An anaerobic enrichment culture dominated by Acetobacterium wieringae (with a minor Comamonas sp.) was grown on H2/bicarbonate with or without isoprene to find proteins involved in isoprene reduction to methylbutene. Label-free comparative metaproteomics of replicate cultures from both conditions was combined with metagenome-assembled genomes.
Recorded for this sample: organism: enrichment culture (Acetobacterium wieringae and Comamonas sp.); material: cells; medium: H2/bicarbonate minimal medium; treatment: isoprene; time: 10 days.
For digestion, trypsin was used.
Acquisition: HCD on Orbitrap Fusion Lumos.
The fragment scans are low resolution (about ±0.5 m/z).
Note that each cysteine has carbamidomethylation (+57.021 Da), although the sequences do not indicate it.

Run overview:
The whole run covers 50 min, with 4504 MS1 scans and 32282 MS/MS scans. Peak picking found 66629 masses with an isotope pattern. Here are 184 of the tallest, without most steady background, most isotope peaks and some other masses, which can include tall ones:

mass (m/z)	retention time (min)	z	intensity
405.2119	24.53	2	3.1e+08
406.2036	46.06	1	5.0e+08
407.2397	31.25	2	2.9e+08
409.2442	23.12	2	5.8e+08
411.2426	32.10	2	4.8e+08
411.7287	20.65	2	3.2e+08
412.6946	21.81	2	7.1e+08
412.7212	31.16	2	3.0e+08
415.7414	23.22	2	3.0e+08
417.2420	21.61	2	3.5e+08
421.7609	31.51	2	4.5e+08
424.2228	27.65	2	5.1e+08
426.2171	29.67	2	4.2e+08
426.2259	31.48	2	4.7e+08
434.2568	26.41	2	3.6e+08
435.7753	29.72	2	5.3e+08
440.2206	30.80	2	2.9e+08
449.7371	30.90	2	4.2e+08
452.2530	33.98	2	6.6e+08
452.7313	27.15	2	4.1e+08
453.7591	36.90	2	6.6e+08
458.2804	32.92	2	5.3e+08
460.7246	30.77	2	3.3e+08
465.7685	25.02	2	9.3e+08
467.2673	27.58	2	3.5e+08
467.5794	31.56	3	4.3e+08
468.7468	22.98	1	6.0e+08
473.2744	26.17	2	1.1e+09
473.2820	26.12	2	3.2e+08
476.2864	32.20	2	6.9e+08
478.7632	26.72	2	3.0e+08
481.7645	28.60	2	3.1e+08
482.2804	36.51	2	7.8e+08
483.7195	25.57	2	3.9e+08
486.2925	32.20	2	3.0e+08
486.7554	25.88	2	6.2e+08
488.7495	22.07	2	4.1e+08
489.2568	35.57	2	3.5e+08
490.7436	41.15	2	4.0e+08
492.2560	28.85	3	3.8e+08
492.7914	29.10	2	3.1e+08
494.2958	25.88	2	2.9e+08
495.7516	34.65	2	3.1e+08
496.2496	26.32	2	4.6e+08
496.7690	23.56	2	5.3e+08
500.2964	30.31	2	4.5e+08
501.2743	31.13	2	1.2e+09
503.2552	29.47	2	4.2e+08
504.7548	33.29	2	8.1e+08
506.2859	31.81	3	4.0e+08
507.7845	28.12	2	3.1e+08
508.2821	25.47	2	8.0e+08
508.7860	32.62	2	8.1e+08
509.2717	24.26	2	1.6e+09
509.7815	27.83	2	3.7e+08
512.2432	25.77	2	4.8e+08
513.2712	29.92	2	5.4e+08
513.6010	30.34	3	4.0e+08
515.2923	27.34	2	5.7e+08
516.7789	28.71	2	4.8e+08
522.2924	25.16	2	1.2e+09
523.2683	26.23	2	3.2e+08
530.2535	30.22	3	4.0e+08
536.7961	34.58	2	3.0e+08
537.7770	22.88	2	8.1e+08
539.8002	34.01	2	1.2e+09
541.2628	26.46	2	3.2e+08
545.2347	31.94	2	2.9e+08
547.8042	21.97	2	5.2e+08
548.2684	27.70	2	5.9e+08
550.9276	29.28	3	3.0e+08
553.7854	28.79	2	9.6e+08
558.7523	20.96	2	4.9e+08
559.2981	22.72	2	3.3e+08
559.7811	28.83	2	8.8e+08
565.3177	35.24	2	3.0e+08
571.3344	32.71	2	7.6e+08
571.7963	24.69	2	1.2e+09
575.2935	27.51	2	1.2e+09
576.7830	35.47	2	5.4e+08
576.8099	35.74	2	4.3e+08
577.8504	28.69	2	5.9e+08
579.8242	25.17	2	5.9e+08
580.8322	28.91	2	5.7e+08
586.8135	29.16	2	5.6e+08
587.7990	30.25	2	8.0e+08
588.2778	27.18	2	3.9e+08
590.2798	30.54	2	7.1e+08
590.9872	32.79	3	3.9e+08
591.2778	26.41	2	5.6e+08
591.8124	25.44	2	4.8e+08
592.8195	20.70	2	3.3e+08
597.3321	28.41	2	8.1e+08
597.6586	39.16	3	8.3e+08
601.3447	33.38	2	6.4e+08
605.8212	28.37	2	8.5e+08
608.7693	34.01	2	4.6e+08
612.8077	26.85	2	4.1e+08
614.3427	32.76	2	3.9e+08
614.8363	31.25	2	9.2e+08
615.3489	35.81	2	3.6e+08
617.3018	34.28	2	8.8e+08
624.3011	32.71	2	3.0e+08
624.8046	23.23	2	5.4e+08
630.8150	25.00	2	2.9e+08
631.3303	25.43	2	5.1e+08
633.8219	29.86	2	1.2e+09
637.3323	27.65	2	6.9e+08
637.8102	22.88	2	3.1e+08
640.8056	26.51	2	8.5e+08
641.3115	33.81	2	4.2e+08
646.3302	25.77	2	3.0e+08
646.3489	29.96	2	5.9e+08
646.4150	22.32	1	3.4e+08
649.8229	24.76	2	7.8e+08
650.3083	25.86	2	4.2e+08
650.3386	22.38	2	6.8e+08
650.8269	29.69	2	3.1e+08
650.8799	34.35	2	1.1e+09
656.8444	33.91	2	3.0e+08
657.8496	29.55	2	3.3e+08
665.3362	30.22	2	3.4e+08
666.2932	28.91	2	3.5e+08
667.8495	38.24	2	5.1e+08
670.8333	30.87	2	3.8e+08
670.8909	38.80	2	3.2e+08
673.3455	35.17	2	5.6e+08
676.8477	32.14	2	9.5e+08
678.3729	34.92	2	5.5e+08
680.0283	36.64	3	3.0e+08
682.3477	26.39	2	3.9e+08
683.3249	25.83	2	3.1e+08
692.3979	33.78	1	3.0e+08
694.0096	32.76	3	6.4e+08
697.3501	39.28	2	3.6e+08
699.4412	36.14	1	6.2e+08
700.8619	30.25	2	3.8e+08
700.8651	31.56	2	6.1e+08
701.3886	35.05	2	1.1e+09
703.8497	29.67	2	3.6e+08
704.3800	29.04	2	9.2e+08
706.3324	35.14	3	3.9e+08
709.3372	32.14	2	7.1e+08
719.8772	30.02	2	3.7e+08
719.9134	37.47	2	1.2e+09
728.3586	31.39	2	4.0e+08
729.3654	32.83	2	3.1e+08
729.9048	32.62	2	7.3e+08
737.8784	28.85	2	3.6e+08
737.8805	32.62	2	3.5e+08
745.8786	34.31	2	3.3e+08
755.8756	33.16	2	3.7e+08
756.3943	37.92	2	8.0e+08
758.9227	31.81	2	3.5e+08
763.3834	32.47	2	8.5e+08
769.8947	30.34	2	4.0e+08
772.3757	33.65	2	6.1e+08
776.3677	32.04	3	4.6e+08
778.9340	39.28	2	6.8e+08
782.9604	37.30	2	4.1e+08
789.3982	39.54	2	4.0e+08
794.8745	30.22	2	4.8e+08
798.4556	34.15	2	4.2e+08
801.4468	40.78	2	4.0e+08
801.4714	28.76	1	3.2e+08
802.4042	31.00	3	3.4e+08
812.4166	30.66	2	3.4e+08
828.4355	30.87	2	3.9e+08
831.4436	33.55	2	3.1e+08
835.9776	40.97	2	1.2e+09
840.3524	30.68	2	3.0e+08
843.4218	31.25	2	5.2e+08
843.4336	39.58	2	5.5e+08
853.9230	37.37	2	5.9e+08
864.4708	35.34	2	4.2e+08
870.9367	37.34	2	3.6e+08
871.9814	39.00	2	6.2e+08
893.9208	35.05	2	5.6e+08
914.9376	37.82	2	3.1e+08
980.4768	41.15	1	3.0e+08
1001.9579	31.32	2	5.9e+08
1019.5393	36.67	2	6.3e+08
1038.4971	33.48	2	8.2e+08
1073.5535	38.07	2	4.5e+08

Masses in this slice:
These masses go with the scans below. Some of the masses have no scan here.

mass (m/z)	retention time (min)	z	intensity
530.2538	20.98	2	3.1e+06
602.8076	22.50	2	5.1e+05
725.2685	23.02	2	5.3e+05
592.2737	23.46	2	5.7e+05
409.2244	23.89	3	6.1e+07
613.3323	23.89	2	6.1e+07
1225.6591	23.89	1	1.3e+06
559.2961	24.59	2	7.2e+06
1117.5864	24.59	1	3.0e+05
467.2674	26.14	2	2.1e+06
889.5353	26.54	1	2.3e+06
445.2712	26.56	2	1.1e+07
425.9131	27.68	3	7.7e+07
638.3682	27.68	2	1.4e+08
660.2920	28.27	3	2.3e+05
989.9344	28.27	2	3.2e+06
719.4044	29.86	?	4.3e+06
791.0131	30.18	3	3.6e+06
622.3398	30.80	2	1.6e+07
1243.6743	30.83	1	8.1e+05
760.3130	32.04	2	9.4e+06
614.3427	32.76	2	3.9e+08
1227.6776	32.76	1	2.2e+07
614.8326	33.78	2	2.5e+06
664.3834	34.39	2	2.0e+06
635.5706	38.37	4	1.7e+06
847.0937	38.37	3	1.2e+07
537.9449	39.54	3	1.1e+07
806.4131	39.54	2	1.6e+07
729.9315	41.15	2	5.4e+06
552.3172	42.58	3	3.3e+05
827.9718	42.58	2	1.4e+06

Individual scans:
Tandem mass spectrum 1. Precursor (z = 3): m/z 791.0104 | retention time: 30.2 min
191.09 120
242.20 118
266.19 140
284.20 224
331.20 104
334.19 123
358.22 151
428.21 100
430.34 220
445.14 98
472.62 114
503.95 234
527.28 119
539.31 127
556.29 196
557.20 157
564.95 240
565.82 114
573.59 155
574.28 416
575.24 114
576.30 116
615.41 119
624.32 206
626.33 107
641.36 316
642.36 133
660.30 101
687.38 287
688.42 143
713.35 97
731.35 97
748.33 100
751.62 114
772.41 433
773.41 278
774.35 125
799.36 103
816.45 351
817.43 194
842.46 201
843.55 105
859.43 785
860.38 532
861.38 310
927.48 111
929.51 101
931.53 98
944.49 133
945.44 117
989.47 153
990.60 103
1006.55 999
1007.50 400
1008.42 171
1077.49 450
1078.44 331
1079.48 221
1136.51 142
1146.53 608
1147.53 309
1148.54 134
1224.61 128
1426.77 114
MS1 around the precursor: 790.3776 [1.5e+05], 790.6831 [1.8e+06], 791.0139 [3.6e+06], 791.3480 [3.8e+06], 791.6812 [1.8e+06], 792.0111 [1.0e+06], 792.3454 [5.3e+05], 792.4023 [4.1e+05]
Interpretation: SN(deam)DKEIEQSDFAFSMNNEHK - 75%; or SNDKEIEQ(deam)SDFAFSMNNEHK - 10%; or SNDKEIEQSDFAFSMNNEHK with an M+1 precursor - 5%
Annotated peaks, taking the likeliest candidate: {"284.20": "y2 +HK", "527.28": "y4 +NE", "641.36": "y5 +N", "772.41": "y6 +M", "859.43": "y7 +S", "430.34": "y7++", "1006.55": "y8 +F", "503.95": "y8++", "1077.49": "y9 +A", "539.31": "y9++", "1224.61": "y10 +F", "1426.77": "y12 +SD", "842.46": "y14++ +EQ", "574.28": "b10++", "266.19": "y2-H2O", "624.32": "y5-NH3", "989.47": "y8-NH3", "428.21": "b4-H2O", "799.36": "b7-H2O", "927.48": "b8-H2O", "642.36": "y5 isotope", "773.41": "y6 isotope", "860.38": "y7 isotope", "990.60": "y8-NH3 isotope", "1007.50": "y8 isotope", "1078.44": "y9 isotope"}

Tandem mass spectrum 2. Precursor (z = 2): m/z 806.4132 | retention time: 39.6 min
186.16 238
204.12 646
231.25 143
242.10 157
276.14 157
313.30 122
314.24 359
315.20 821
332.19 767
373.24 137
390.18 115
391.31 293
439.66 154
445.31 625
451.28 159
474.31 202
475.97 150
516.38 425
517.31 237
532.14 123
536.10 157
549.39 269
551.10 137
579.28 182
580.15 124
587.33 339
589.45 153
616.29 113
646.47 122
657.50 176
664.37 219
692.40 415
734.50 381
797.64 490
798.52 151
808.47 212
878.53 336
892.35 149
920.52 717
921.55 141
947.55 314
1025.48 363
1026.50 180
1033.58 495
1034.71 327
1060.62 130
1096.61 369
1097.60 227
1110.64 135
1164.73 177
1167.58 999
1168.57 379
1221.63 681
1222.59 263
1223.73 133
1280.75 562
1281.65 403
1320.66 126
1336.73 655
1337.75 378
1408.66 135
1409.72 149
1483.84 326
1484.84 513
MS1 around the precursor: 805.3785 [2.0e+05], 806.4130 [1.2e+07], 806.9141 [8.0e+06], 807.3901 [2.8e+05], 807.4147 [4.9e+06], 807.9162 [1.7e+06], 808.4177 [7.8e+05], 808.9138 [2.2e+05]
Interpretation: KFDGMLDAFAALQGK - 99%
Annotated peaks: {"204.12": "y2 +GK", "332.19": "y3 +Q", "445.31": "y4 +L", "516.38": "y5 +A", "587.33": "y6 +A", "734.50": "y7 +F", "920.52": "y9 +DA", "1033.58": "y10 +L", "1164.73": "y11 +M", "1221.63": "y12 +G", "1336.73": "y13 +D", "1483.84": "y14 +F", "276.14": "b2 +KF", "391.31": "b3 +D", "579.28": "b5 +GM", "692.40": "b6 +L", "878.53": "b8 +DA", "1025.48": "b9 +F", "1096.61": "b10 +A", "1167.58": "b11 +A", "1280.75": "b12 +L", "1408.66": "b13 +Q", "186.16": "y2-H2O", "314.24": "y3-H2O", "315.20": "y3-NH3", "373.24": "b3-H2O", "664.37": "a6", "797.64": "precursor-H2O++", "921.55": "y9 isotope", "1026.50": "b9 isotope", "1034.71": "y10 isotope", "1097.60": "b10 isotope", "1168.57": "b11 isotope", "1222.59": "y12 isotope", "1281.65": "b12 isotope", "1337.75": "y13 isotope"}

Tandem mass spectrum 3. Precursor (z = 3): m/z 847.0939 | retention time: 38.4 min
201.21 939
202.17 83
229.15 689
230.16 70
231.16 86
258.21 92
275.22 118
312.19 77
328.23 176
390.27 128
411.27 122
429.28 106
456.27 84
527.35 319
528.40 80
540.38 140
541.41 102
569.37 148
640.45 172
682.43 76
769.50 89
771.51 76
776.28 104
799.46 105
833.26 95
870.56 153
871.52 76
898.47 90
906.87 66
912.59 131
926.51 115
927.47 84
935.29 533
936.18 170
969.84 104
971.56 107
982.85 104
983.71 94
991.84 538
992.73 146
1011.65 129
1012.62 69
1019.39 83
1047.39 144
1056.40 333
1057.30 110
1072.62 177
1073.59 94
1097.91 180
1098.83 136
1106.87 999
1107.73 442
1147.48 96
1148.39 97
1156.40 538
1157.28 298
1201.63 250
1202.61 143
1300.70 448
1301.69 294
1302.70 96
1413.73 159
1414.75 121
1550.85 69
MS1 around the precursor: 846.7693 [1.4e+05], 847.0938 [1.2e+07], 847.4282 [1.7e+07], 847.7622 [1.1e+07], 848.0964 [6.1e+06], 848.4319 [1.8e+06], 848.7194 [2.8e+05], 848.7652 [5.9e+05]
Interpretation: DIVTELGFNHIVETTTEIHDQK - 99%
Annotated peaks: {"275.22": "y2 +QK", "390.27": "y3 +D", "527.35": "y4 +H", "640.45": "y5 +I", "769.50": "y6 +E", "870.56": "y7 +T", "971.56": "y8 +T", "1072.62": "y9 +T", "1201.63": "y10 +E", "1300.70": "y11 +V", "1413.73": "y12 +I", "833.26": "y14++ +NH", "906.87": "y15++ +F", "935.29": "y16++ +G", "991.84": "y17++ +L", "1056.40": "y18++ +E", "1106.87": "y19++ +T", "1156.40": "y20++ +V", "771.51": "y20+++", "229.15": "b2 +DI", "328.23": "b3 +V", "429.28": "b4 +T", "258.21": "y2-NH3", "411.27": "b4-H2O", "540.38": "b5-H2O", "201.21": "a2", "776.28": "y13++ or b14-H2O++", "528.40": "y4 isotope", "871.52": "y7 isotope", "1073.59": "y9 isotope", "1202.61": "y10 isotope", "1301.69": "y11 isotope", "1414.75": "y12 isotope"}

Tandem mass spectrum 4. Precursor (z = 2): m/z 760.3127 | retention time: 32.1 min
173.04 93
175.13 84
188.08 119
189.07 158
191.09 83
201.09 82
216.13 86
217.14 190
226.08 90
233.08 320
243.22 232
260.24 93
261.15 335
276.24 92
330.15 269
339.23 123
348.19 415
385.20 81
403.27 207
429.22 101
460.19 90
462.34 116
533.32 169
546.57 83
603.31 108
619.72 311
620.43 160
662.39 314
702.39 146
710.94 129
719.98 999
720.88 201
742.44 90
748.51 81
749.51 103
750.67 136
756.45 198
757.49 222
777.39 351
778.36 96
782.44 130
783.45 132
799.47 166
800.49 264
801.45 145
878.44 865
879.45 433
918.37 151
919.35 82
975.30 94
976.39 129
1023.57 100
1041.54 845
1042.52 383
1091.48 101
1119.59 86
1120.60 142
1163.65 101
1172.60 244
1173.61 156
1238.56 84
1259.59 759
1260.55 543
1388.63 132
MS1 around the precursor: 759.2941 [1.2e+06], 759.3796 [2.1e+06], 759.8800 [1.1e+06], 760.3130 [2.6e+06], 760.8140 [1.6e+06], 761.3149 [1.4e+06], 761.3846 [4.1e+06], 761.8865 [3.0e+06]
Interpretation: MESMYTDEAWTR - 99%
Annotated peaks: {"175.13": "y1 +R", "276.24": "y2 +T", "462.34": "y3 +W", "533.32": "y4 +A", "662.39": "y5 +E", "777.39": "y6 +D", "878.44": "y7 +T", "1041.54": "y8 +Y", "1172.60": "y9 +M", "1259.59": "y10 +S", "1388.63": "y11 +E", "261.15": "b2 +ME", "348.19": "b3 +S", "243.22": "b2-H2O", "330.15": "b3-H2O", "233.08": "a2", "778.36": "y6 isotope", "879.45": "y7 isotope", "1042.52": "y8 isotope", "1173.61": "y9 isotope", "1260.55": "y10 isotope"}

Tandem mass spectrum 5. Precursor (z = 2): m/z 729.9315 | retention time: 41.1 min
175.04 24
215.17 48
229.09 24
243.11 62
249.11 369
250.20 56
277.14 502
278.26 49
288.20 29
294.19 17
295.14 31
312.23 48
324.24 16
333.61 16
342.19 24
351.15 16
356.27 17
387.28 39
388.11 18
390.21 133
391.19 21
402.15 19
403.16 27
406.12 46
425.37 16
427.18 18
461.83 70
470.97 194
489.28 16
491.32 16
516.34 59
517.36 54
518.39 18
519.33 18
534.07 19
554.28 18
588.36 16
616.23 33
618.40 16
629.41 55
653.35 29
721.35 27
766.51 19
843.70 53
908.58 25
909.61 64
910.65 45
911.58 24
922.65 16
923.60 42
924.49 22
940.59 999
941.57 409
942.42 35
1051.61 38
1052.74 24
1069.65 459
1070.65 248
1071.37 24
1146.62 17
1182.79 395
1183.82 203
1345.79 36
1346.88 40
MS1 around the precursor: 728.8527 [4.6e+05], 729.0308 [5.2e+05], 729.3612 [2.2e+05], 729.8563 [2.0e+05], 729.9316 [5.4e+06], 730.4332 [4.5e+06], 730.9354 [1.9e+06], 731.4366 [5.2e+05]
Interpretation: IYIEPLTLEVIR - 99%
Annotated peaks: {"175.04": "y1 +R", "288.20": "y2 +I", "387.28": "y3 +V", "516.34": "y4 +E", "629.41": "y5 +L", "940.59": "y8 +PLT", "470.97": "y8++", "1069.65": "y9 +E", "1182.79": "y10 +I", "1345.79": "y11 +Y", "277.14": "b2 +IY", "390.21": "b3 +I", "616.23": "b5 +EP", "923.60": "y8-NH3", "461.83": "y8-H2O++", "1051.61": "y9-H2O", "249.11": "a2", "391.19": "b3 isotope", "924.49": "y8-NH3 isotope", "941.57": "y8 isotope", "1052.74": "y9-H2O isotope", "1070.65": "y9 isotope", "1183.82": "y10 isotope"}

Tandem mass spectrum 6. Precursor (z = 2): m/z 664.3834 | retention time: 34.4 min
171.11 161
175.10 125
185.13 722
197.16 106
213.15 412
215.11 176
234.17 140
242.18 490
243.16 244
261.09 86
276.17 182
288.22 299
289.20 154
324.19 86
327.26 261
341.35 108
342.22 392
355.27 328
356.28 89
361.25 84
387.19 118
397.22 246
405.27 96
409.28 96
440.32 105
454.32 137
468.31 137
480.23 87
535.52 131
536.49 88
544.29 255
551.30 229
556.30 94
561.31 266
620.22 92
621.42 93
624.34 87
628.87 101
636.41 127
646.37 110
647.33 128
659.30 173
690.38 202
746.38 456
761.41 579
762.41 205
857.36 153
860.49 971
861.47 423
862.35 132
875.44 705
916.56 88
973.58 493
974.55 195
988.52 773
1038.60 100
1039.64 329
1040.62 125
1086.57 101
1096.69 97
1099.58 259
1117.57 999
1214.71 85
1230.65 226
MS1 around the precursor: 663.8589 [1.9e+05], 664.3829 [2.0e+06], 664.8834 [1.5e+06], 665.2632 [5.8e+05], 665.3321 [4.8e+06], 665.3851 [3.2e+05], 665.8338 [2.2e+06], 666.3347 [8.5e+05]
Interpretation: IGALIVAEGVETR - 99%
Annotated peaks: {"175.10": "y1 +R", "276.17": "y2 +T", "405.27": "y3 +E", "561.31": "y5 +GV", "690.38": "y6 +E", "761.41": "y7 +A", "860.49": "y8 +V", "973.58": "y9 +I", "1086.57": "y10 +L", "1214.71": "y12 +GA", "171.11": "b2 +IG", "242.18": "b3 +A", "355.27": "b4 +L", "468.31": "b5 +I", "387.19": "y3-H2O", "544.29": "y5-NH3", "327.26": "a4", "440.32": "a5", "356.28": "b4 isotope", "762.41": "y7 isotope", "861.47": "y8 isotope", "974.55": "y9 isotope"}

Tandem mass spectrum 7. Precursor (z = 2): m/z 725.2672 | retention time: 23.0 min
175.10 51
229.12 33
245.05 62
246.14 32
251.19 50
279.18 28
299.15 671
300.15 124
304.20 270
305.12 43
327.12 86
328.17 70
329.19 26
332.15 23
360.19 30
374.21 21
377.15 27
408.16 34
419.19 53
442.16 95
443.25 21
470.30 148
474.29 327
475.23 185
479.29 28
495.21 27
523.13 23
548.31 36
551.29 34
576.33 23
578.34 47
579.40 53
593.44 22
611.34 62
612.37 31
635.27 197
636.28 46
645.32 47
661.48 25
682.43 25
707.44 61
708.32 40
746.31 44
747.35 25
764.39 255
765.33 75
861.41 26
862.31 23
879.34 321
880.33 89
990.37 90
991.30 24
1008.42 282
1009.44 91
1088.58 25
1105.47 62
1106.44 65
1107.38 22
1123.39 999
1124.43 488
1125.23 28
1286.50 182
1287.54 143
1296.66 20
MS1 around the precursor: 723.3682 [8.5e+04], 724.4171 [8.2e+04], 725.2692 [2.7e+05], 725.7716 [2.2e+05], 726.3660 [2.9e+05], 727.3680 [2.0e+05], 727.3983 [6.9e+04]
Interpretation: YYDEDESEDER - 99%
Annotated peaks: {"175.10": "y1 +R", "304.20": "y2 +E", "419.19": "y3 +D", "548.31": "y4 +E", "635.27": "y5 +S", "764.39": "y6 +E", "879.34": "y7 +D", "1008.42": "y8 +E", "1123.39": "y9 +D", "1286.50": "y10 +Y", "327.12": "b2 +YY", "442.16": "b3 +D", "746.31": "y6-H2O", "861.41": "y7-H2O", "990.37": "y8-H2O", "1105.47": "y9-H2O", "1106.44": "y9-NH3", "299.15": "a2", "443.25": "b3 isotope", "636.28": "y5 isotope", "765.33": "y6 isotope", "880.33": "y7 isotope", "1009.44": "y8 isotope", "1107.38": "y9-NH3 isotope", "1124.43": "y9 isotope", "1287.54": "y10 isotope"}

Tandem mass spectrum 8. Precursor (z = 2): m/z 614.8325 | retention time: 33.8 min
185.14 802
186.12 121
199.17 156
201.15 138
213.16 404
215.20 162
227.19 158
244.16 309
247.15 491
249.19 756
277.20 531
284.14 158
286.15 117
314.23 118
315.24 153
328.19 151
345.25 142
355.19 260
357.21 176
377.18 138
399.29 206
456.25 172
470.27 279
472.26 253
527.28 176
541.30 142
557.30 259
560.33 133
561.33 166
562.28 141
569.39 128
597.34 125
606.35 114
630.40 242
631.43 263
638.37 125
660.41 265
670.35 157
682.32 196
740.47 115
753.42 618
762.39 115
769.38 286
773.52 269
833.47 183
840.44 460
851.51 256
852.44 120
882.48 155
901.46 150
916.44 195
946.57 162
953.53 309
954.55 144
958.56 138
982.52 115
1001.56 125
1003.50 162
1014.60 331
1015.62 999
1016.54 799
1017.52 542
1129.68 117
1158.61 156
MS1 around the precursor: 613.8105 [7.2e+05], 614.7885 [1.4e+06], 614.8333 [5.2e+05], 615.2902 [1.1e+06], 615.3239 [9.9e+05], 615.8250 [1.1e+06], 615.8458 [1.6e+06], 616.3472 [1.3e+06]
Interpretation: VLN(deam)QLVMDAPK - 98%
Annotated peaks: {"244.16": "y2 +PK", "315.24": "y3 +A", "561.33": "y5 +MD", "660.41": "y6 +V", "773.52": "y7 +L", "901.46": "y8 +Q", "1016.54": "y9 +N(deam)", "1129.68": "y10 +L", "213.16": "b2 +VL", "328.19": "b3 +N(deam)", "456.25": "b4 +Q", "569.39": "b5 +L", "227.19": "y2-NH3", "185.14": "a2", "1017.52": "y9 isotope"}

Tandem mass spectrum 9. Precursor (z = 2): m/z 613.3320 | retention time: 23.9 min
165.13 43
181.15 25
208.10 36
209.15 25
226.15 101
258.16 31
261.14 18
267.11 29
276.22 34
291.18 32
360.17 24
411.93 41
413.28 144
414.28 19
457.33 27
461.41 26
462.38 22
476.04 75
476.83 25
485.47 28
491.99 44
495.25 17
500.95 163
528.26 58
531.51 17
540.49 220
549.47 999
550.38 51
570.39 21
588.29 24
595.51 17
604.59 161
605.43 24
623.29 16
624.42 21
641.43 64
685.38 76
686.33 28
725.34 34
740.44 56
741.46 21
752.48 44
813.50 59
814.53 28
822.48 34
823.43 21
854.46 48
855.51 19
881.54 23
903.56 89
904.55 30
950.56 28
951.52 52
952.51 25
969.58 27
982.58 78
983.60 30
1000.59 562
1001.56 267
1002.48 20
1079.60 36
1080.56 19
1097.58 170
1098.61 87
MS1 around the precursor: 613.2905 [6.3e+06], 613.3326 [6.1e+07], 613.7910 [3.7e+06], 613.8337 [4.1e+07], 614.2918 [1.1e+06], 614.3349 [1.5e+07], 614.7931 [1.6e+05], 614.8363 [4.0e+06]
Interpretation: KPPYVIDHEK - 99%
Annotated peaks: {"276.22": "y2 +EK", "413.28": "y3 +H", "528.26": "y4 +D", "641.43": "y5 +I", "740.44": "y6 +V", "903.56": "y7 +Y", "1000.59": "y8 +P", "500.95": "y8++", "1097.58": "y9 +P", "549.47": "y9++", "226.15": "b2 +KP", "813.50": "b7", "950.56": "b8 +H", "258.16": "y2-H2O", "624.42": "y5-NH3", "982.58": "y8-H2O", "208.10": "b2-H2O", "540.49": "b9++ or y9-H2O++", "604.59": "precursor-H2O++", "414.28": "y3 isotope", "741.46": "y6 isotope", "814.53": "b7 isotope", "904.55": "y7 isotope", "1001.56": "y8 isotope", "1098.61": "y9 isotope"}

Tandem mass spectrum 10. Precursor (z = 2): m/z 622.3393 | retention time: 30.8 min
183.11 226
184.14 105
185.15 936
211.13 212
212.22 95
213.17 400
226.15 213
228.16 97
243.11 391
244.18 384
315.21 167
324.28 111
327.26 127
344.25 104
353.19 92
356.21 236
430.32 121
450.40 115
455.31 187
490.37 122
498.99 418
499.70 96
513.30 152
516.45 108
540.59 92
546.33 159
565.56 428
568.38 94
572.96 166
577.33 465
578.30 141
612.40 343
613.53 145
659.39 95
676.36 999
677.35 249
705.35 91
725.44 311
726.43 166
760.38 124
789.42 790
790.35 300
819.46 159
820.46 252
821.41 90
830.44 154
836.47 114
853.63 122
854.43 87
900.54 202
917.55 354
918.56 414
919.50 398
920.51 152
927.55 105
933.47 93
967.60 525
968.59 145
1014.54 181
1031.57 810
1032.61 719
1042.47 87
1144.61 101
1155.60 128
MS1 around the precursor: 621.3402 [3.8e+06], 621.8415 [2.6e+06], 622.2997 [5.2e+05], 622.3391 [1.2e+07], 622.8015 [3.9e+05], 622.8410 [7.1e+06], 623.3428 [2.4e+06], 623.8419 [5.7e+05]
Relative to scan 8, this peptide measures about 15.01 Da heavier. Recurring here: that scan's b2 and y3. Shifted by that mass: scan 8's y9 to 1031.57, y10 to 1144.61.
Interpretation: VLNQLVM(ox)DAPK - 99%
Annotated peaks: {"315.21": "y3 +APK", "430.32": "y4 +D", "577.33": "y5 +M(ox)", "676.36": "y6 +V", "789.42": "y7 +L", "917.55": "y8 +Q", "1031.57": "y9 +N", "516.45": "y9++", "1144.61": "y10 +L", "572.96": "y10++", "213.17": "b2 +VL", "327.26": "b3 +N", "455.31": "b4 +Q", "568.38": "b5 +L", "226.15": "y2-H2O", "1014.54": "y9-NH3", "185.15": "a2", "578.30": "y5 isotope", "677.35": "y6 isotope", "790.35": "y7 isotope"}

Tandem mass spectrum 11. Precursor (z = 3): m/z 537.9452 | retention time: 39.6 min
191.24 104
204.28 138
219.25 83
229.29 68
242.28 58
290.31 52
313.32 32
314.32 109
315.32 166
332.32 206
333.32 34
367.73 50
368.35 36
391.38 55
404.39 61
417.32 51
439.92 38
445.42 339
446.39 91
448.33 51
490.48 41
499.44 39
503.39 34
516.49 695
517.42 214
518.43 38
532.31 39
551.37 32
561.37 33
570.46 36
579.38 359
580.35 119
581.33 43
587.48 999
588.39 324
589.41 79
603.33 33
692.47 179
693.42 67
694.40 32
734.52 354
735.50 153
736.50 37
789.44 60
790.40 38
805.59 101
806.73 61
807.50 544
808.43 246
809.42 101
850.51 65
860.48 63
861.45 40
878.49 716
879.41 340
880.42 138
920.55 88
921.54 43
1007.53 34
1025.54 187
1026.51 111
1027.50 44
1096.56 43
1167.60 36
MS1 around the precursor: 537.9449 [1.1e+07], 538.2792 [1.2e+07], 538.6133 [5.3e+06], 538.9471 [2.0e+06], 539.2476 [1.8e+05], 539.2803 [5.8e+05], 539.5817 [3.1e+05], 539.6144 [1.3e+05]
The same neutral mass as scan 2, in a different charge state and at about the same time. Recurring here: scan 2's b11, y2, y3, y4, y5, y6, y7 and y9.
Interpretation: KFDGMLDAFAALQGK - 99%
Annotated peaks: {"204.28": "y2 +GK", "332.32": "y3 +Q", "445.42": "y4 +L", "516.49": "y5 +A", "587.48": "y6 +A", "734.52": "y7 +F", "805.59": "y8 +A", "920.55": "y9 +D", "391.38": "b3 +KFD", "448.33": "b4 +G", "579.38": "b5 +M", "290.31": "b5++", "692.47": "b6 +L", "807.50": "b7 +D", "404.39": "b7++", "878.49": "b8 +A", "439.92": "b8++", "1025.54": "b9 +F", "1096.56": "b10 +A", "1167.60": "b11 +A", "314.32": "y3-H2O", "315.32": "y3-NH3", "499.44": "y5-NH3", "570.46": "y6-NH3", "561.37": "b5-H2O", "789.44": "b7-H2O", "860.48": "b8-H2O", "551.37": "a5", "446.39": "y4 isotope", "580.35": "b5 isotope", "588.39": "y6 isotope", "693.42": "b6 isotope", "735.50": "y7 isotope", "790.40": "b7-H2O isotope", "806.73": "y8 isotope", "808.43": "b7 isotope", "879.41": "b8 isotope", "921.54": "y9 isotope", "1026.51": "b9 isotope"}

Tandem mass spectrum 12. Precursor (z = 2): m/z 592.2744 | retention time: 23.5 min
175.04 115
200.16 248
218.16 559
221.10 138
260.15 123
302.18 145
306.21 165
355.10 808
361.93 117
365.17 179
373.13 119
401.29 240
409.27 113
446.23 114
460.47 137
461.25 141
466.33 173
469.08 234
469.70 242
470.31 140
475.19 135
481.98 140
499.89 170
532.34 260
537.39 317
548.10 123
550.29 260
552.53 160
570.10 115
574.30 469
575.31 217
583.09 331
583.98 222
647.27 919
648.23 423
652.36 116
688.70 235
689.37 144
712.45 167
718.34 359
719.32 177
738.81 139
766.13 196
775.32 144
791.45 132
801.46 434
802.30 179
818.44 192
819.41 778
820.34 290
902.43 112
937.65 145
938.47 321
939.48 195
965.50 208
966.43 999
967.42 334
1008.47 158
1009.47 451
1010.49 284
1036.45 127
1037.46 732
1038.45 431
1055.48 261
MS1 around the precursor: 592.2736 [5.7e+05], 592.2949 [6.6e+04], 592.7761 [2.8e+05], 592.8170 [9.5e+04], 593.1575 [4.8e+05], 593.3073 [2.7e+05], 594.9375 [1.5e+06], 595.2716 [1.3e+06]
Interpretation: MDREN(deam)ATFAK - 99%
Annotated peaks: {"218.16": "y2 +AK", "365.17": "y3 +F", "466.33": "y4 +T", "537.39": "y5 +A", "652.36": "y6 +N(deam)", "937.65": "y8 +RE", "532.34": "b4", "647.27": "b5 +N(deam)", "718.34": "b6 +A", "819.41": "b7 +T", "966.43": "b8 +F", "1037.46": "b9 +A", "200.16": "y2-H2O", "583.09": "precursor-H2O++", "648.23": "b5 isotope", "719.32": "b6 isotope", "820.34": "b7 isotope", "967.42": "b8 isotope", "1038.45": "b9 isotope"}

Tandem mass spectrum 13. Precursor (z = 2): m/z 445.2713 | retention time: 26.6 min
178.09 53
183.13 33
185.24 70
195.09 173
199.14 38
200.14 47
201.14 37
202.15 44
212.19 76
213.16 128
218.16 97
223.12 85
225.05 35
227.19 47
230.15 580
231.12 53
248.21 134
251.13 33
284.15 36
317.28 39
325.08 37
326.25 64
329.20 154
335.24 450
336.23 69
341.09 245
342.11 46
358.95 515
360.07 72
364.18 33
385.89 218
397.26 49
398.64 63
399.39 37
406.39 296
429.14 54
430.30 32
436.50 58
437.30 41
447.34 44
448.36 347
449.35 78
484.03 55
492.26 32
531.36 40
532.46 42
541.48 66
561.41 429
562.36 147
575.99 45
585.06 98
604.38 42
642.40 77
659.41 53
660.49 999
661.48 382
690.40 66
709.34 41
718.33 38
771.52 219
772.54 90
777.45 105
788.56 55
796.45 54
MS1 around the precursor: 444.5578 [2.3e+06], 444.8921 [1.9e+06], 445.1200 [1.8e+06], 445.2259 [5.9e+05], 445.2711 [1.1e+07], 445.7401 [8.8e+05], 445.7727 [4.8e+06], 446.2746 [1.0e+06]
Interpretation: TQVIISTK - 99%
Annotated peaks: {"248.21": "y2 +TK", "335.24": "y3 +S", "448.36": "y4 +I", "561.41": "y5 +I", "660.49": "y6 +V", "788.56": "y7 +Q", "230.15": "b2 +TQ", "329.20": "b3 +V", "642.40": "b6 +IIS", "317.28": "y3-H2O", "771.52": "y7-NH3", "385.89": "y7-H2O++", "212.19": "b2-H2O", "213.16": "b2-NH3", "202.15": "a2", "449.35": "y4 isotope", "562.36": "y5 isotope", "661.48": "y6 isotope", "772.54": "y7-NH3 isotope"}

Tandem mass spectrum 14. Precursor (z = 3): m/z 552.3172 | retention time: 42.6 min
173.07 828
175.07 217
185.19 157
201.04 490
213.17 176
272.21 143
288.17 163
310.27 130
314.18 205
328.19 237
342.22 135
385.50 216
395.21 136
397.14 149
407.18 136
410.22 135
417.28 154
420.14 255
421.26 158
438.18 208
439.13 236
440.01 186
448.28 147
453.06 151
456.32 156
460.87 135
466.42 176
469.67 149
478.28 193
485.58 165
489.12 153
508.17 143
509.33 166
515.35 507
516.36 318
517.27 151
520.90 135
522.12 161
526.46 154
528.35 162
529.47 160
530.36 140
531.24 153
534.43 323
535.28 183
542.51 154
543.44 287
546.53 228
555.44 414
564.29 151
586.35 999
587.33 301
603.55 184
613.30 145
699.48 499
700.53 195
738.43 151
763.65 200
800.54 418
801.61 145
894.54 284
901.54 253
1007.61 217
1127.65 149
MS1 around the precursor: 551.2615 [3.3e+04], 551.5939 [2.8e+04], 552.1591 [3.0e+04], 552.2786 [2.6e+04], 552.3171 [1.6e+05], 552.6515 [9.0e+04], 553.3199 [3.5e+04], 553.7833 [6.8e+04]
Interpretation: TVIVDPETTLANLIR - 99%
Annotated peaks: {"175.07": "y1 +R", "288.17": "y2 +I", "515.35": "y4 +NL", "586.35": "y5 +A", "699.48": "y6 +L", "800.54": "y7 +T", "901.54": "y8 +T", "1127.65": "y10 +PE", "564.29": "y10++", "201.04": "b2 +TV", "314.18": "b3 +I", "528.35": "b5 +VD", "555.44": "y10-H2O++", "395.21": "b4-H2O", "526.46": "b10-H2O++", "173.07": "a2", "546.53": "precursor-H2O+++", "587.33": "y5 isotope", "700.53": "y6 isotope", "801.61": "y7 isotope"}

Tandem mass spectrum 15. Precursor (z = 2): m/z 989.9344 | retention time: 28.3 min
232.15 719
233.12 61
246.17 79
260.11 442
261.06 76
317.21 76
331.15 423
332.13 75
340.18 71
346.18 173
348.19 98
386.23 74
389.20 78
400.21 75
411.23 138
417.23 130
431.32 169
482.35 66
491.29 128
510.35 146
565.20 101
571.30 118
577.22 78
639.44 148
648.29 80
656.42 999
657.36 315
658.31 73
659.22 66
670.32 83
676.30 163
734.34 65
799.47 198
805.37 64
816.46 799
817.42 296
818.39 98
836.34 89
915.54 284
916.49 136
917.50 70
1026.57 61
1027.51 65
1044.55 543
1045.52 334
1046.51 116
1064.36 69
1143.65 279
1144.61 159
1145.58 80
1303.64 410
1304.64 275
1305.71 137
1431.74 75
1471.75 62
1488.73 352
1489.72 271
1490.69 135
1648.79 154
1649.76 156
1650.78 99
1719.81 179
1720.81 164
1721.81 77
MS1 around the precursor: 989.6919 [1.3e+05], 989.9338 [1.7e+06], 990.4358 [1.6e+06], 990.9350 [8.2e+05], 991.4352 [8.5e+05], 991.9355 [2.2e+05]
Interpretation: CVACGQCVEVCPQNAVK - 99%
Annotated peaks: {"246.17": "y2 +VK", "317.21": "y3 +A", "431.32": "y4 +N", "656.42": "y6 +PQ", "816.46": "y7 +C", "915.54": "y8 +V", "1044.55": "y9 +E", "1143.65": "y10 +V", "1303.64": "y11 +C", "1431.74": "y12 +Q", "1488.73": "y13 +G", "1648.79": "y14 +C", "1719.81": "y15 +A", "260.11": "b2 +CV", "331.15": "b3 +A", "491.29": "b4 +C", "676.30": "b6 +GQ", "836.34": "b7 +C", "1064.36": "b9 +VE", "639.44": "y6-NH3", "799.47": "y7-NH3", "1026.57": "y9-H2O", "1027.51": "y9-NH3", "1471.75": "y13-NH3", "232.15": "a2", "648.29": "a6", "657.36": "y6 isotope", "817.42": "y7 isotope", "916.49": "y8 isotope", "1045.52": "y9 isotope", "1144.61": "y10 isotope", "1304.64": "y11 isotope", "1489.72": "y13 isotope", "1649.76": "y14 isotope", "1720.81": "y15 isotope"}

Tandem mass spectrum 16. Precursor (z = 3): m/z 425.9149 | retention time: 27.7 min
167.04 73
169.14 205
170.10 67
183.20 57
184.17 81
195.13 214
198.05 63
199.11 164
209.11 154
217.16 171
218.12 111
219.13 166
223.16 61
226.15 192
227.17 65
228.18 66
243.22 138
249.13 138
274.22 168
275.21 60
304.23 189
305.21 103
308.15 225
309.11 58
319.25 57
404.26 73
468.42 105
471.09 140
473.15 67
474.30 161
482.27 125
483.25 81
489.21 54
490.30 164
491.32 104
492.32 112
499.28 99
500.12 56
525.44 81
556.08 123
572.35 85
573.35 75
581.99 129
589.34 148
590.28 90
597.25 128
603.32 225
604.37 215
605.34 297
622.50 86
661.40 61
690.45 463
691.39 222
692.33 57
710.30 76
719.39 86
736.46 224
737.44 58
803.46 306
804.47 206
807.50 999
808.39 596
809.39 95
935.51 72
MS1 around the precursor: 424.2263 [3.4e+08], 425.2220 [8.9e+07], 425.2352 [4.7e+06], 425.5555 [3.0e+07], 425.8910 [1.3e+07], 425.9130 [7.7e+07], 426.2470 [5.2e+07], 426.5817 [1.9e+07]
Interpretation: ILNKPLDYTAK - 99%
Annotated peaks: {"319.25": "y3 +TAK", "482.27": "y4 +Y", "597.25": "y5 +D", "710.30": "y6 +L", "807.50": "y7 +P", "404.26": "y7++", "935.51": "y8 +K", "468.42": "y8++", "525.44": "y9++ +N", "581.99": "y10++ +L", "209.11": "b2-H2O", "661.40": "b6-H2O", "199.11": "a2", "808.39": "y7 isotope"}

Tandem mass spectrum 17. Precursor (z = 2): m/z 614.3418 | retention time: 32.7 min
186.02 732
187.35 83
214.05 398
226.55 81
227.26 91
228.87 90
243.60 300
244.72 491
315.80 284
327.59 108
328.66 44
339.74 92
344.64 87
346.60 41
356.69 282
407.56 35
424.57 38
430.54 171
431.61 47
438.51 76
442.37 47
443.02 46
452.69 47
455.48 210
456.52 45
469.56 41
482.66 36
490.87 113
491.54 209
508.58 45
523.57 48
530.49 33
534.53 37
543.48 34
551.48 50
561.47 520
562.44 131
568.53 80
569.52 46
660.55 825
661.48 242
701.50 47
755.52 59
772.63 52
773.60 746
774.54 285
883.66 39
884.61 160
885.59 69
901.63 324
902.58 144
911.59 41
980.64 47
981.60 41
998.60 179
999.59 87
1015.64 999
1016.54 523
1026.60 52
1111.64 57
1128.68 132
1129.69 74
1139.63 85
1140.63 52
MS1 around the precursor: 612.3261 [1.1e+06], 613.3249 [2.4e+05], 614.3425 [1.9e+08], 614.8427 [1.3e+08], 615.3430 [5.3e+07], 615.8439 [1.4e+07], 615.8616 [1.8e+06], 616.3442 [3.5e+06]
Against scan 8, the neutral mass is about 0.98 Da lighter. The peaks in common include that scan's y5, y6, y7 and y8.
Interpretation: VLNQLVMDAPK - 99%
Annotated peaks: {"430.54": "y4", "561.47": "y5 +M", "660.55": "y6 +V", "773.60": "y7 +L", "901.63": "y8 +Q", "1015.64": "y9 +N", "508.58": "y9++", "1128.68": "y10 +L", "455.48": "b4", "568.53": "b5 +L", "227.26": "y2-NH3", "543.48": "y5-H2O", "755.52": "y7-H2O", "883.66": "y8-H2O", "884.61": "y8-NH3", "998.60": "y9-NH3", "438.51": "b4-NH3", "551.48": "b5-NH3", "431.61": "y4 isotope", "456.52": "b4 isotope", "562.44": "y5 isotope", "661.48": "y6 isotope", "774.54": "y7 isotope", "885.59": "y8-NH3 isotope", "902.58": "y8 isotope", "999.59": "y9-NH3 isotope", "1016.54": "y9 isotope", "1129.69": "y10 isotope"}

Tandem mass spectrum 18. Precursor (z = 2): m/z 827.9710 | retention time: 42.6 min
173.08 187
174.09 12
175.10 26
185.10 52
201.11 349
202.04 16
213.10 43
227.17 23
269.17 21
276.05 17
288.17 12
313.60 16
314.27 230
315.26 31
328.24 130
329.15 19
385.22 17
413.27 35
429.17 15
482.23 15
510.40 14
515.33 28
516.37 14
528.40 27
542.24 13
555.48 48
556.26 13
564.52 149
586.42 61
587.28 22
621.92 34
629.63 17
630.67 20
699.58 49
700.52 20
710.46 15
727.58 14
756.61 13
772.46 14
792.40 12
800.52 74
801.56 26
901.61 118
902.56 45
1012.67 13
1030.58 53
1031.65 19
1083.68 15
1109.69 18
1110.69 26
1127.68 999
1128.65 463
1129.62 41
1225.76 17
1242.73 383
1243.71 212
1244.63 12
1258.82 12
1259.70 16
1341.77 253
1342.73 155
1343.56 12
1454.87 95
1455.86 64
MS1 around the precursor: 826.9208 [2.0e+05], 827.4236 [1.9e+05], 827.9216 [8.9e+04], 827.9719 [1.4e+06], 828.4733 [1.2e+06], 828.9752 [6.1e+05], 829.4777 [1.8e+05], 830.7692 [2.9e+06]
The same neutral mass as scan 14, in a different charge state and at about the same time. Recurring here: that scan's y1, y4, y5, y6, y7, y8, y10 and y10++.
Interpretation: TVIVDPETTLANLIR - 99%
Annotated peaks: {"175.10": "y1 +R", "515.33": "y4 +NLI", "586.42": "y5 +A", "699.58": "y6 +L", "800.52": "y7 +T", "901.61": "y8 +T", "1030.58": "y9 +E", "1127.68": "y10 +P", "564.52": "y10++", "1242.73": "y11 +D", "621.92": "y11++", "1341.77": "y12 +V", "1454.87": "y13 +I", "201.11": "b2 +TV", "314.27": "b3 +I", "413.27": "b4 +V", "528.40": "b5 +D", "1110.69": "y10-NH3", "555.48": "y10-H2O++", "173.08": "a2", "587.28": "y5 isotope", "700.52": "y6 isotope", "801.56": "y7 isotope", "902.56": "y8 isotope", "1031.65": "y9 isotope", "1128.65": "y10 isotope", "1243.71": "y11 isotope", "1342.73": "y12 isotope", "1455.86": "y13 isotope"}

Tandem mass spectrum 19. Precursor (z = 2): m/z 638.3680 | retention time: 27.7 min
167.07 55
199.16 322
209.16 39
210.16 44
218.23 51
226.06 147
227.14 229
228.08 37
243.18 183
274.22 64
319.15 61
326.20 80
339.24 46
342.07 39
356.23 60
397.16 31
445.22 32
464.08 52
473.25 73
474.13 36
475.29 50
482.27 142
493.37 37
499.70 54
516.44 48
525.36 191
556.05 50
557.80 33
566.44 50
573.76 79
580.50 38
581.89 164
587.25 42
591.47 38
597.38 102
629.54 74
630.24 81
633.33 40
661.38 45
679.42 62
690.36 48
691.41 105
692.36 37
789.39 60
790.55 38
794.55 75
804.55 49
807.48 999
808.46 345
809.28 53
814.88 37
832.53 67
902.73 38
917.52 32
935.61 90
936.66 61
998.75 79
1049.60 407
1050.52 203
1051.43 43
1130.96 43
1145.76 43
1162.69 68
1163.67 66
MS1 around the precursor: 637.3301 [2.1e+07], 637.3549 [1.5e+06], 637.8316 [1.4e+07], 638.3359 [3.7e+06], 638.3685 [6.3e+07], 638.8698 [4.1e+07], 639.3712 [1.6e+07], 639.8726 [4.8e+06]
The same neutral mass as scan 16, in a different charge state and at about the same time. Recurring here: scan 16's y3, y4, y5, y7, y8, y9++ and y10++.
Interpretation: ILNKPLDYTAK - 99%
Annotated peaks: {"218.23": "y2 +AK", "319.15": "y3 +T", "482.27": "y4 +Y", "597.38": "y5 +D", "807.48": "y7 +PL", "935.61": "y8 +K", "1049.60": "y9 +N", "525.36": "y9++", "1162.69": "y10 +L", "581.89": "y10++", "227.14": "b2 +IL", "566.44": "b5 +NKP", "679.42": "b6 +L", "794.55": "b7 +D", "789.39": "y7-H2O", "917.52": "y8-H2O", "1145.76": "y10-NH3", "209.16": "b2-H2O", "199.16": "a2", "629.54": "precursor-H2O++", "630.24": "precursor-NH3++", "790.55": "y7-H2O isotope", "808.46": "y7 isotope", "936.66": "y8 isotope", "1050.52": "y9 isotope"}

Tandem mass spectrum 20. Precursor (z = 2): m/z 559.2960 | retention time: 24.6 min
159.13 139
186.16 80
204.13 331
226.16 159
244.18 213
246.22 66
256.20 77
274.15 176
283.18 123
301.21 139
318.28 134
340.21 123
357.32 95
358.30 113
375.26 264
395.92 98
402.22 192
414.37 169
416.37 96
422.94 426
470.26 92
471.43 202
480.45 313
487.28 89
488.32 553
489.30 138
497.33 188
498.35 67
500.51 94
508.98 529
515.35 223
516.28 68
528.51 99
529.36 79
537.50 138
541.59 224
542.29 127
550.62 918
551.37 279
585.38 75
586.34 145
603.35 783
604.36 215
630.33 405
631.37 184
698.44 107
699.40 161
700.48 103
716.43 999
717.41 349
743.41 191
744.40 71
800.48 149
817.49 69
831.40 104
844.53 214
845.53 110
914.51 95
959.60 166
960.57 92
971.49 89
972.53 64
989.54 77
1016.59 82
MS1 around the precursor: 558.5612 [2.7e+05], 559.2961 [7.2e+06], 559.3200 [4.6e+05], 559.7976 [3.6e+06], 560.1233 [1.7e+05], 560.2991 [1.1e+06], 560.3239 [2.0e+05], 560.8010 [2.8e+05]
Interpretation: TGDKLDLGNGK - 99%
Annotated peaks: {"204.13": "y2 +GK", "318.28": "y3 +N", "375.26": "y4 +G", "488.32": "y5 +L", "603.35": "y6 +D", "716.43": "y7 +L", "844.53": "y8 +K", "422.94": "y8++", "959.60": "y9 +D", "480.45": "y9++", "1016.59": "y10 +G", "508.98": "y10++", "159.13": "b2 +TG", "274.15": "b3 +D", "402.22": "b4 +K", "515.35": "b5 +L", "630.33": "b6 +D", "743.41": "b7 +L", "800.48": "b8 +G", "914.51": "b9 +N", "971.49": "b10 +G", "186.16": "y2-H2O", "301.21": "y3-NH3", "357.32": "y4-H2O", "585.38": "y6-H2O", "586.34": "y6-NH3", "698.44": "y7-H2O", "699.40": "y7-NH3", "256.20": "b3-H2O", "497.33": "b5-H2O", "246.22": "a3", "487.28": "a5", "550.62": "precursor-H2O++", "489.30": "y5 isotope", "516.28": "b5 isotope", "604.36": "y6 isotope", "631.37": "b6 isotope", "717.41": "y7 isotope", "744.40": "b7 isotope", "845.53": "y8 isotope", "960.57": "y9 isotope", "972.53": "b10 isotope"}

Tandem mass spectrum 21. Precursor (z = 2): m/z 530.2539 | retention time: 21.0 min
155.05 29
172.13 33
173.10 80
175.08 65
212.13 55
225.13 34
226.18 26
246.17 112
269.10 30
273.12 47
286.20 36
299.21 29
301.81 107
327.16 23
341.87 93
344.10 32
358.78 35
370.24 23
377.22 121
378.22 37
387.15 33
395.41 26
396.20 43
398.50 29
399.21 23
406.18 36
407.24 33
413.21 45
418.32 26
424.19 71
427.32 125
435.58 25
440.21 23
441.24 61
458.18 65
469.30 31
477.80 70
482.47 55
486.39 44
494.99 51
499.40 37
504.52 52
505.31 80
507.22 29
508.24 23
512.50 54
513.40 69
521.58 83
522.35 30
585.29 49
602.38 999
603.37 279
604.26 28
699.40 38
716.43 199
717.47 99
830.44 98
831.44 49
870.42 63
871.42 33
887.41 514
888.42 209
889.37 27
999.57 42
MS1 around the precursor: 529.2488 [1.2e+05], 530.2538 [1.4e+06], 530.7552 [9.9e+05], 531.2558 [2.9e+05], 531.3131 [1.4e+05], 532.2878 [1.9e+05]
Interpretation: ATGNNPQMAR - 99%
Annotated peaks: {"175.08": "y1 +R", "246.17": "y2 +A", "377.22": "y3 +M", "505.31": "y4 +Q", "602.38": "y5 +P", "301.81": "y5++", "716.43": "y6 +N", "830.44": "y7 +N", "887.41": "y8 +G", "173.10": "b2 +AT", "344.10": "b4 +GN", "458.18": "b5 +N", "585.29": "y5-NH3", "699.40": "y6-NH3", "870.42": "y8-NH3", "155.05": "b2-H2O", "212.13": "b3-H2O", "327.16": "b4-NH3", "440.21": "b5-H2O", "441.24": "b5-NH3", "521.58": "precursor-H2O++", "378.22": "y3 isotope", "603.37": "y5 isotope", "717.47": "y6 isotope", "831.44": "y7 isotope", "871.42": "y8-NH3 isotope", "888.42": "y8 isotope"}

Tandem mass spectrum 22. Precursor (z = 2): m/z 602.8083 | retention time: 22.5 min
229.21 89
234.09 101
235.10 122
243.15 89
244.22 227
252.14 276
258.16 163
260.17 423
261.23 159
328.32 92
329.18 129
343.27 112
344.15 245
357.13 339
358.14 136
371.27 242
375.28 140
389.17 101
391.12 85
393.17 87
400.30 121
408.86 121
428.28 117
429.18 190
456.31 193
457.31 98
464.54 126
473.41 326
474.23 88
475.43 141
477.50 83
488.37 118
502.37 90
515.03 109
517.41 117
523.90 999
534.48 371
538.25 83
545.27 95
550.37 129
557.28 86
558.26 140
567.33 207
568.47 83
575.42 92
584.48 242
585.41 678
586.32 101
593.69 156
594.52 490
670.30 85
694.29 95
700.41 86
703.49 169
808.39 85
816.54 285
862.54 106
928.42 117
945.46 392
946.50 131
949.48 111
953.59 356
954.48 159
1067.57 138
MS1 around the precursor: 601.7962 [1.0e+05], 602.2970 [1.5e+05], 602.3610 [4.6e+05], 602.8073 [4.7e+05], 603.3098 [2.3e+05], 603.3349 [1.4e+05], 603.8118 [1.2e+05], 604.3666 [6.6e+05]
Interpretation: HNHLNAEEIK - 75%
Annotated peaks: {"260.17": "y2 +IK", "703.49": "y6", "816.54": "y7 +L", "953.59": "y8 +H", "477.50": "y8++", "1067.57": "y9 +N", "534.48": "y9++", "252.14": "b2 +HN", "502.37": "b4 +HL", "945.46": "b8", "473.41": "b8++", "234.09": "b2-H2O", "235.10": "b2-NH3", "928.42": "b8-NH3", "371.27": "b3-H2O or y3-H2O", "389.17": "b3 or y3", "408.86": "y7++ or b7++", "946.50": "b8 isotope", "954.48": "y8 isotope"}

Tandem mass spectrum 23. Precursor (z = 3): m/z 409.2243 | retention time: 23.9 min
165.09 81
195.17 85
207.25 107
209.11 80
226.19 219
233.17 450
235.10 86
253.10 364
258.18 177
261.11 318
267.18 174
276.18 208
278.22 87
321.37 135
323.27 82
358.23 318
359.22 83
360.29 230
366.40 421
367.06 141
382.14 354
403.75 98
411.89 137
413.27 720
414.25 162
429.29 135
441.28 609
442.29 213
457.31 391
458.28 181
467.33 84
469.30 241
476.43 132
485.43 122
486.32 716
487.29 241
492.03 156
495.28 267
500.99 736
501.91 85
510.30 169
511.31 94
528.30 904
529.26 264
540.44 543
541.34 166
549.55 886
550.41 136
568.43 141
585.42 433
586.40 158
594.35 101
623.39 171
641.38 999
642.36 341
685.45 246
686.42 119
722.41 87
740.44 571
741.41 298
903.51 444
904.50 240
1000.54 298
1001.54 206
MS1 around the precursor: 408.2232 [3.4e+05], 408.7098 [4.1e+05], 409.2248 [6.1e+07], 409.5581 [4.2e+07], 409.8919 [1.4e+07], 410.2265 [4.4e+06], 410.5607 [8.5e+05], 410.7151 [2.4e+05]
Same neutral mass as scan 9, at another charge and at about the same time. Shared peaks include that scan's y3, y4, y5, y6, y7, y8, y8++ and y9++.
Interpretation: KPPYVIDHEK - 99%
Annotated peaks: {"276.18": "y2 +EK", "413.27": "y3 +H", "207.25": "y3++", "528.30": "y4 +D", "641.38": "y5 +I", "321.37": "y5++", "740.44": "y6 +V", "903.51": "y7 +Y", "1000.54": "y8 +P", "500.99": "y8++", "549.55": "y9++ +P", "226.19": "b2 +KP", "323.27": "b3 +P", "486.32": "b4 +Y", "585.42": "b5 +V", "540.44": "b9++", "258.18": "y2-H2O", "510.30": "y4-H2O", "623.39": "y5-H2O", "722.41": "y6-H2O", "209.11": "b2-NH3", "469.30": "b4-NH3", "414.25": "y3 isotope", "487.29": "b4 isotope", "529.26": "y4 isotope", "586.40": "b5 isotope", "642.36": "y5 isotope", "741.41": "y6 isotope", "904.50": "y7 isotope", "1001.54": "y8 isotope"}

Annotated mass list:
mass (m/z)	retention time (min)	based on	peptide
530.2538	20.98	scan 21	ATGNNPQMAR
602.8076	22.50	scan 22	HNHLNAEEIK (uncertain)
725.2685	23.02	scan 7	YYDEDESEDER
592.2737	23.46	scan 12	MDREN(deam)ATFAK
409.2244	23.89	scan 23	KPPYVIDHEK
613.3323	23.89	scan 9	KPPYVIDHEK
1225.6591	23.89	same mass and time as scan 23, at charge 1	KPPYVIDHEK
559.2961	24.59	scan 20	TGDKLDLGNGK
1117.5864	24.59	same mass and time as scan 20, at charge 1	TGDKLDLGNGK
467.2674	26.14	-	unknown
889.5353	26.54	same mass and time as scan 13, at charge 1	TQVIISTK
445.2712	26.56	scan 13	TQVIISTK
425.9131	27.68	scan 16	ILNKPLDYTAK
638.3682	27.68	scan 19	ILNKPLDYTAK
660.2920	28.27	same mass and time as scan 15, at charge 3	CVACGQCVEVCPQNAVK
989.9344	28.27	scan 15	CVACGQCVEVCPQNAVK
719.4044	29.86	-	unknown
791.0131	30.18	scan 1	SN(deam)DKEIEQSDFAFSMNNEHK (modification uncertain)
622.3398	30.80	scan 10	VLNQLVM(ox)DAPK
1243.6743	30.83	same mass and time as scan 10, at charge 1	VLNQLVM(ox)DAPK
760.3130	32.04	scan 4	MESMYTDEAWTR
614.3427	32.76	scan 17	VLNQLVMDAPK
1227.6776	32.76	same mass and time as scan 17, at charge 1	VLNQLVMDAPK
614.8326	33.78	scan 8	VLN(deam)QLVMDAPK
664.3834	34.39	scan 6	IGALIVAEGVETR
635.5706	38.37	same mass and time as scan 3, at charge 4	DIVTELGFNHIVETTTEIHDQK
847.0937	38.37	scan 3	DIVTELGFNHIVETTTEIHDQK
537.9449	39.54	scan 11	KFDGMLDAFAALQGK
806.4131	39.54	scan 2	KFDGMLDAFAALQGK
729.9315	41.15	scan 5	IYIEPLTLEVIR
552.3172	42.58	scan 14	TVIVDPETTLANLIR
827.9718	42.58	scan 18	TVIVDPETTLANLIR